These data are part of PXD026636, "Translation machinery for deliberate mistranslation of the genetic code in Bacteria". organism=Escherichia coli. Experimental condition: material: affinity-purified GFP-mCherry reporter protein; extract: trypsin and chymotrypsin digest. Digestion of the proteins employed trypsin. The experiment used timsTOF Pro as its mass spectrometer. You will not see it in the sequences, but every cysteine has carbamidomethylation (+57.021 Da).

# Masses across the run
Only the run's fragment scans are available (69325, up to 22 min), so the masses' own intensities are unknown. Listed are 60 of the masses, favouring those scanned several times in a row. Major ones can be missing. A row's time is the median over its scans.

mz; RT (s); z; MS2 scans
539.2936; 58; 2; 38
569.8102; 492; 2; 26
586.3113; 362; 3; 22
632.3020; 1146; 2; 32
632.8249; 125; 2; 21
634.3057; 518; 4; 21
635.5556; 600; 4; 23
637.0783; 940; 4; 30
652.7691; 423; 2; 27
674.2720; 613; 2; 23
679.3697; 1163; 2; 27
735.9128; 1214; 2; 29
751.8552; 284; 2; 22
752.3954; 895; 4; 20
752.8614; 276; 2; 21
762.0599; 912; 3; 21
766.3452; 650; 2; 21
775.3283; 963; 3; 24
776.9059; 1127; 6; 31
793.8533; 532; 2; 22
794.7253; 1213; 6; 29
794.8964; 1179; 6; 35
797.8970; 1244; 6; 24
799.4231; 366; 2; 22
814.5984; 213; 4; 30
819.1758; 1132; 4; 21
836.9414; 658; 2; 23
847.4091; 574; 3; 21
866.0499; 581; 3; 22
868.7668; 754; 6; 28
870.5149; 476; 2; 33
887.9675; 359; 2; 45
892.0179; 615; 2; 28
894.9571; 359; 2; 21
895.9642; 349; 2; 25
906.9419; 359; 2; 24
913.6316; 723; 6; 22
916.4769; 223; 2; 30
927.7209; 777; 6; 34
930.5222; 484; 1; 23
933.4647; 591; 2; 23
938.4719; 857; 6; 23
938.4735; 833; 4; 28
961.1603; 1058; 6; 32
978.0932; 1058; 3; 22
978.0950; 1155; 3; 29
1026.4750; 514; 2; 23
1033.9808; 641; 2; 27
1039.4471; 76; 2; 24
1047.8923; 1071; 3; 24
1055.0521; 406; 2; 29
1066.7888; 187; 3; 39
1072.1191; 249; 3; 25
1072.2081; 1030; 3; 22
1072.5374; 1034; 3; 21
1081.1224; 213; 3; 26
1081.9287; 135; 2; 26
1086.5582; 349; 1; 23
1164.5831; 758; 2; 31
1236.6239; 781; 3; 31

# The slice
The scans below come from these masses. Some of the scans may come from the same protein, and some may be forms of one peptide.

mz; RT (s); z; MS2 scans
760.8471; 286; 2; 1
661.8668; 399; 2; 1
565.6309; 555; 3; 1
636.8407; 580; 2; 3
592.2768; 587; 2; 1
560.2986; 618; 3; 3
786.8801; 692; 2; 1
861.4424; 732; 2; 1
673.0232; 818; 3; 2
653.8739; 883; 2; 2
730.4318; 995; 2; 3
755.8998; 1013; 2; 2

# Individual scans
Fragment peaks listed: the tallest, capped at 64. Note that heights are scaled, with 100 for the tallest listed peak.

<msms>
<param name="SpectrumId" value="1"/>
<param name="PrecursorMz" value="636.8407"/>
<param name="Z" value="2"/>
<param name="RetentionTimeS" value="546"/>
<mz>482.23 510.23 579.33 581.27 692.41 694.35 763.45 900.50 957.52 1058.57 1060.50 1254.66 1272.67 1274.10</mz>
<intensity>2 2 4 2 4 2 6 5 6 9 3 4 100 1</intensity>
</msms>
Best hit: DVTGHAIGAYIR 99%
Marked peaks: 482.23 -> a5, 510.23 -> b5, 579.33 -> y5, 581.27 -> b6, 692.41 -> y6, 694.35 -> b7, 763.45 -> y7, 900.50 -> y8, 957.52 -> y9, 1058.57 -> y10, 1272.67 -> precursor

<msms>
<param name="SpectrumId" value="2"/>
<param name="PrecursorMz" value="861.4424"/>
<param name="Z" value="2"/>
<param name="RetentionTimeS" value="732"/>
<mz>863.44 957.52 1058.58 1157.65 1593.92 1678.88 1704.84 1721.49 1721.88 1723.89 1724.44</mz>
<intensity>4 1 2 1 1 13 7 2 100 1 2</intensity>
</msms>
Best hit: (carb)-MFKDVTGHAIGAYIR 30% or MFK(carb)DVTGHAIGAYIR 5%
Marked peaks for the leading candidate: 957.52 -> y9, 1058.58 -> y10, 1157.65 -> y11, 1721.88 -> precursor

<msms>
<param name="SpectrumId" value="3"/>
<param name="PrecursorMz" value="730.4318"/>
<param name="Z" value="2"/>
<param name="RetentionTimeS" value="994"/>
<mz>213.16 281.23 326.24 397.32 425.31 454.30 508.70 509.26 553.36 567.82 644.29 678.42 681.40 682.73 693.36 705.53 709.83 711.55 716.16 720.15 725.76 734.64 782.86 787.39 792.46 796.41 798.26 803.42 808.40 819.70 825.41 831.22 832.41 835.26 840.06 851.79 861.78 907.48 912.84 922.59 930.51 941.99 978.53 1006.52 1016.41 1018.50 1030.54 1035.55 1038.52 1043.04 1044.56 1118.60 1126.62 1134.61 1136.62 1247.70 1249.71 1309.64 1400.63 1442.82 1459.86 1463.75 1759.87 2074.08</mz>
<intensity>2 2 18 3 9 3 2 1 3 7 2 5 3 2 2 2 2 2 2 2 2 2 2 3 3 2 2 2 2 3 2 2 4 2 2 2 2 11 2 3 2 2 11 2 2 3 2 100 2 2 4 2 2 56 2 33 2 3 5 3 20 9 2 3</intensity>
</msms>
Best hit: no peptide assigned

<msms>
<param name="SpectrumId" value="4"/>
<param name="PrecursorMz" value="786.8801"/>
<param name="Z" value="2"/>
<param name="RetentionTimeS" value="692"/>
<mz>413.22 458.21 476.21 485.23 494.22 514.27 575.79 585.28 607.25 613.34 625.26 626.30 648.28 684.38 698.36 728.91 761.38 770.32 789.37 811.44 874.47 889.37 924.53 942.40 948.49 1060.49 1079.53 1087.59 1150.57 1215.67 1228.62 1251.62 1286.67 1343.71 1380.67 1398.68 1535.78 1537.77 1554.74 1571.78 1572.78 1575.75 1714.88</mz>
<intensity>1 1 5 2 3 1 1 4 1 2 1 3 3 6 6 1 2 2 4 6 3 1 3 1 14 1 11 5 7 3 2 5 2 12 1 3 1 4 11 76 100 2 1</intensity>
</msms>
Best hit: SSFTAMYTAVTTHR 99%
Marked peaks: 413.22 -> y3, 476.21 -> b5-H2O, 494.22 -> b5, 514.27 -> y4, 575.79 -> y10^2, 607.25 -> b6-H2O, 613.34 -> y5, 625.26 -> b6, 684.38 -> y6, 770.32 -> b7-H2O, 889.37 -> b8, 942.40 -> b9-H2O, 948.49 -> y8, 1079.53 -> y9, 1150.57 -> y10, 1251.62 -> y11, 1380.67 -> y12-H2O, 1398.68 -> y12
Further peaks fit a co-eluting peptide: DIGAQYIIIGHSER/2 at m/z 786.41, with 485.23 -> b5, 585.28 -> y5, 698.36 -> y6, 761.38 -> b7, 811.44 -> y7, 924.53 -> y8, 1087.59 -> y9, 1343.71 -> y12

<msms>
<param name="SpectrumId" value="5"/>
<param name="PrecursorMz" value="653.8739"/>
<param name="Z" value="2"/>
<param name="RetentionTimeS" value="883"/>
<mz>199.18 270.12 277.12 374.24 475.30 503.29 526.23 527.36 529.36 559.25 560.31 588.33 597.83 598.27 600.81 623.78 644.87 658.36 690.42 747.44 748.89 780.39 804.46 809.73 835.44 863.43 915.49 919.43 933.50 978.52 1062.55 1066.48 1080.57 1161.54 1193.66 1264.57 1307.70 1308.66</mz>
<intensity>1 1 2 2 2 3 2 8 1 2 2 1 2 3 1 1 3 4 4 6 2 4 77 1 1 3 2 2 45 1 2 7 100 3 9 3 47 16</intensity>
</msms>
Best hit: LLFEGGYPVLAK 99%
Marked peaks: 199.18 -> a2, 277.12 -> internal-FE, 374.24 -> b3, 475.30 -> a4, 503.29 -> b4, 527.36 -> y5, 560.31 -> b5, 588.33 -> y11-H2O^2, 644.87 -> precursor-H2O^2, 690.42 -> y6, 747.44 -> y7, 780.39 -> b7, 804.46 -> y8, 915.49 -> y9-H2O, 933.50 -> y9, 1062.55 -> y10-H2O, 1080.57 -> y10, 1193.66 -> y11

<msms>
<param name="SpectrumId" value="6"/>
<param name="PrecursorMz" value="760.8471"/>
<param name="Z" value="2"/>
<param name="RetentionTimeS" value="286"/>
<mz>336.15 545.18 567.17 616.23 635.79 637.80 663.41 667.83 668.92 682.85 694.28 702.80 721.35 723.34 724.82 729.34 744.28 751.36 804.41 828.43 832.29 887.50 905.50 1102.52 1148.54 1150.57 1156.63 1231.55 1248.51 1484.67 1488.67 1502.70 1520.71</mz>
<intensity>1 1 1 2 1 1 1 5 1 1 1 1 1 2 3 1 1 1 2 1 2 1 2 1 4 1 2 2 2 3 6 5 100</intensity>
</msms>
Best hit: DQESALACWGIDR 60%
Marked peaks: 1148.54 -> y10, 1231.55 -> b11

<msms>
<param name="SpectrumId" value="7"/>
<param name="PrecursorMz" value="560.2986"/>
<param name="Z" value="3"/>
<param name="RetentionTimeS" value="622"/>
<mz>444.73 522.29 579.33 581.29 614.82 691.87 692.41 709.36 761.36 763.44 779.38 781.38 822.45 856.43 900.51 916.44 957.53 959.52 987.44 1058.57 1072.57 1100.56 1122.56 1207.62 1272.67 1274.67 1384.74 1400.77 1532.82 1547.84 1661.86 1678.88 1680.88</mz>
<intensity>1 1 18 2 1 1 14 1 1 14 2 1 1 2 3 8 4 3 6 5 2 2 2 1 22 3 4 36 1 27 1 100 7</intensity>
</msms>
Compared with scan 1, this peptide measures about 406.21 Da heavier. The peaks in common include scan 1's y5, y6, y7, y8, y9 and y10. Moved by the same mass: scan 1's b5 to 916.44 (b8 here), b7 to 1100.56 (b10 here).
Best hit: MFKDVTGHAIGAYIR 99%
Marked peaks: 579.33 -> y5, 614.82 -> b12^2, 692.41 -> y6, 761.36 -> b7-H2O, 763.44 -> y7, 779.38 -> b7, 900.51 -> y8, 916.44 -> b8, 957.53 -> y9, 1058.57 -> y10, 1072.57 -> a10, 1100.56 -> b10, 1272.67 -> y12, 1400.77 -> y13, 1547.84 -> y14, 1678.88 -> precursor

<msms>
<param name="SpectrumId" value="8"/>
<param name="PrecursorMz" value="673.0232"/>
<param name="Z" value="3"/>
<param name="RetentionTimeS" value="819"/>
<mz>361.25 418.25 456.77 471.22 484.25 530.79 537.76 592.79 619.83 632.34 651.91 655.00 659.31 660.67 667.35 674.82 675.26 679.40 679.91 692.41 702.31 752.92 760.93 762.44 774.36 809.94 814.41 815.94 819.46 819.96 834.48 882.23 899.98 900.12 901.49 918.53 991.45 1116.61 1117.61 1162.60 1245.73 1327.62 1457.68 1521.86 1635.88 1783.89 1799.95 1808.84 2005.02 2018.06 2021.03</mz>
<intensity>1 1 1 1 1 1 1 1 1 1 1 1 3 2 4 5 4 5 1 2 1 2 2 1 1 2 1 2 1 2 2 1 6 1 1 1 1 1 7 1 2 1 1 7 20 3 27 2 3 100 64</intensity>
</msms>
Best hit: AFYDYLKGPQAAEIFKR 90%
Marked peaks: 471.22 -> b8-NH3^2, 667.35 -> precursor-NH3^3, 679.40 -> y12^2, 692.41 -> y5, 760.93 -> y13^2, 809.94 -> y14-NH3^2, 834.48 -> y7, 899.98 -> y15^2, 1116.61 -> y10, 1635.88 -> y14

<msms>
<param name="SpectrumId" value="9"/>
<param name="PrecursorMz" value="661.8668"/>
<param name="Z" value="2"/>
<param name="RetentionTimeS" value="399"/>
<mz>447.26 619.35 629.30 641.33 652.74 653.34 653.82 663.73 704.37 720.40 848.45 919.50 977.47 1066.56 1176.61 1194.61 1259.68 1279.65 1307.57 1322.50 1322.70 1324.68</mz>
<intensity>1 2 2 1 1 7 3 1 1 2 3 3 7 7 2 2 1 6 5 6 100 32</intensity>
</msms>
Best hit: KQFAQTPALYR 90%
Marked peaks: 619.35 -> y5, 653.34 -> precursor-NH3^2, 704.37 -> b6, 720.40 -> y6, 848.45 -> y7, 919.50 -> y8, 1066.56 -> y9, 1176.61 -> y10-H2O, 1194.61 -> y10, 1322.70 -> precursor

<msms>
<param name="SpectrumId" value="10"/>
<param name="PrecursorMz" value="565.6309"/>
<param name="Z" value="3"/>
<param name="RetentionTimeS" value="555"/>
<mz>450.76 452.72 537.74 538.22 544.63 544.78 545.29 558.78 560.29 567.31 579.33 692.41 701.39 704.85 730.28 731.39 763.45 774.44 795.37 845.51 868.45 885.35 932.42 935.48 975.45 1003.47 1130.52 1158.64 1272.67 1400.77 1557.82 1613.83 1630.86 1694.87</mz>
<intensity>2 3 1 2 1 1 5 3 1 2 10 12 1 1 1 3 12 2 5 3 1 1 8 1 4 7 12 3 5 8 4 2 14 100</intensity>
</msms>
Relative to scan 7, the neutral mass is about 16.00 Da heavier. Shared peaks include scan 7's y5, y6, y7, y12 and y13. Shifted by that mass: that scan's b7 to 795.37, b8 to 932.42.
Best hit: M(ox)FKDVTGHAIGAYIR 99%
Marked peaks: 450.76 -> y8^2, 558.78 -> b10^2, 579.33 -> y5, 692.41 -> y6, 763.45 -> y7, 795.37 -> b7, 932.42 -> b8, 1003.47 -> b9, 1272.67 -> y12, 1400.77 -> y13, 1694.87 -> precursor

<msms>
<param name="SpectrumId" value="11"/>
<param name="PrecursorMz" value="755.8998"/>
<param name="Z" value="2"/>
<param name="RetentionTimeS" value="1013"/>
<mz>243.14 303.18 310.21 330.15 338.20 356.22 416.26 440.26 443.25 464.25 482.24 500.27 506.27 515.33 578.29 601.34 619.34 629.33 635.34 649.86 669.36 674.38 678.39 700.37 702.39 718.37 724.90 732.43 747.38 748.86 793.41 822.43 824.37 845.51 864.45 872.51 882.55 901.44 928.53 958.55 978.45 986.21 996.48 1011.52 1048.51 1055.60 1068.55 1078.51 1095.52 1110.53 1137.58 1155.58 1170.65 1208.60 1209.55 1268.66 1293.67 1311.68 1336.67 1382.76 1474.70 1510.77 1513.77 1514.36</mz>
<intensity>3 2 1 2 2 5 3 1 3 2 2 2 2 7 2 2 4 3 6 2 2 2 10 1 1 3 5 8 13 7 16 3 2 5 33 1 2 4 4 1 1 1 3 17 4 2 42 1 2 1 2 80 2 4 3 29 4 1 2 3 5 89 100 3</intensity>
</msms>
Best hit: ELISGFADYVLQR 99%
Marked peaks: 243.14 -> b2, 303.18 -> y2, 338.20 -> b3-H2O, 356.22 -> b3, 416.26 -> y3, 443.25 -> b4, 500.27 -> b5, 506.27 -> y8^2, 515.33 -> y4, 578.29 -> y10^2, 629.33 -> b6-H2O, 678.39 -> y5, 700.37 -> b7-H2O, 718.37 -> b7, 747.38 -> precursor-NH3^2, 793.41 -> y6, 864.45 -> y7, 978.45 -> b9-H2O, 996.48 -> b9, 1011.52 -> y8, 1068.55 -> y9, 1095.52 -> b10, 1137.58 -> y10-H2O, 1155.58 -> y10, 1208.60 -> b11, 1268.66 -> y11, 1336.67 -> b12

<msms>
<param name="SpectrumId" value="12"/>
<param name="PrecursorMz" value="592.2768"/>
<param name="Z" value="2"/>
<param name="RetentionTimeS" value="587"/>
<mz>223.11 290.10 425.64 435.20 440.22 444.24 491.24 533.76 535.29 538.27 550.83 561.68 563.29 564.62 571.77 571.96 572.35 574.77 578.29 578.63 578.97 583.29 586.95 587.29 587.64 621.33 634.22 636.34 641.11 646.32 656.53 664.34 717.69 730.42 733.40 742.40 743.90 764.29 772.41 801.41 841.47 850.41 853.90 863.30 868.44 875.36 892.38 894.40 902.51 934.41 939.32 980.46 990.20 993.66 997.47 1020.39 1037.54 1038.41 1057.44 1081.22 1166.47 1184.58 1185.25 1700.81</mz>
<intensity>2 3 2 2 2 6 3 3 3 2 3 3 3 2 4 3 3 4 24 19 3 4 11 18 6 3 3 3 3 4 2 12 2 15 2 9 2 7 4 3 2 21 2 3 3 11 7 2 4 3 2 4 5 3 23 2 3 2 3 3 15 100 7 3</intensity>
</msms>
Best hit: DAFWEMKEK 99%
Marked peaks: 535.29 -> y4, 646.32 -> y5-H2O, 664.34 -> y5, 850.41 -> y6, 980.46 -> y7-NH3, 997.47 -> y7

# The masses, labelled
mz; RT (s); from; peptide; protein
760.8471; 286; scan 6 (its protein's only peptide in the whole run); DQESALACWGIDR (uncertain); Lysozyme (A0A0H3JFK5), if the peptide is right (rests on one peptide)
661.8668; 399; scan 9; KQFAQTPALYR; rob
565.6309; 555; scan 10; M(ox)FKDVTGHAIGAYIR; rob
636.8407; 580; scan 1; DVTGHAIGAYIR; rob
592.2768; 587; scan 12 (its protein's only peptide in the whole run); DAFWEMKEK; cyoB (rests on one peptide)
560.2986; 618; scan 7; MFKDVTGHAIGAYIR; rob
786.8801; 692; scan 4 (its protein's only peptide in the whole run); SSFTAMYTAVTTHR; gor (rests on one peptide)
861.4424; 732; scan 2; (carb)-MFKDVTGHAIGAYIR (only a guess); rob, if the peptide is right
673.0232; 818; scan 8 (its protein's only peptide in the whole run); AFYDYLKGPQAAEIFKR; modA (rests on one peptide)
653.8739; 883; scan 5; LLFEGGYPVLAK; trmH
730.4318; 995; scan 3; no label; -
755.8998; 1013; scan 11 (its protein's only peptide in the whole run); ELISGFADYVLQR; roxA (rests on one peptide)

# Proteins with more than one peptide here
- Scans 1, 7, 9 and 10: 3 peptides of Right origin-binding protein (rob, P0ACI1). These scans cover residues 41-55 and 94-104 of its 289 residues. Scan 2 may belong here too.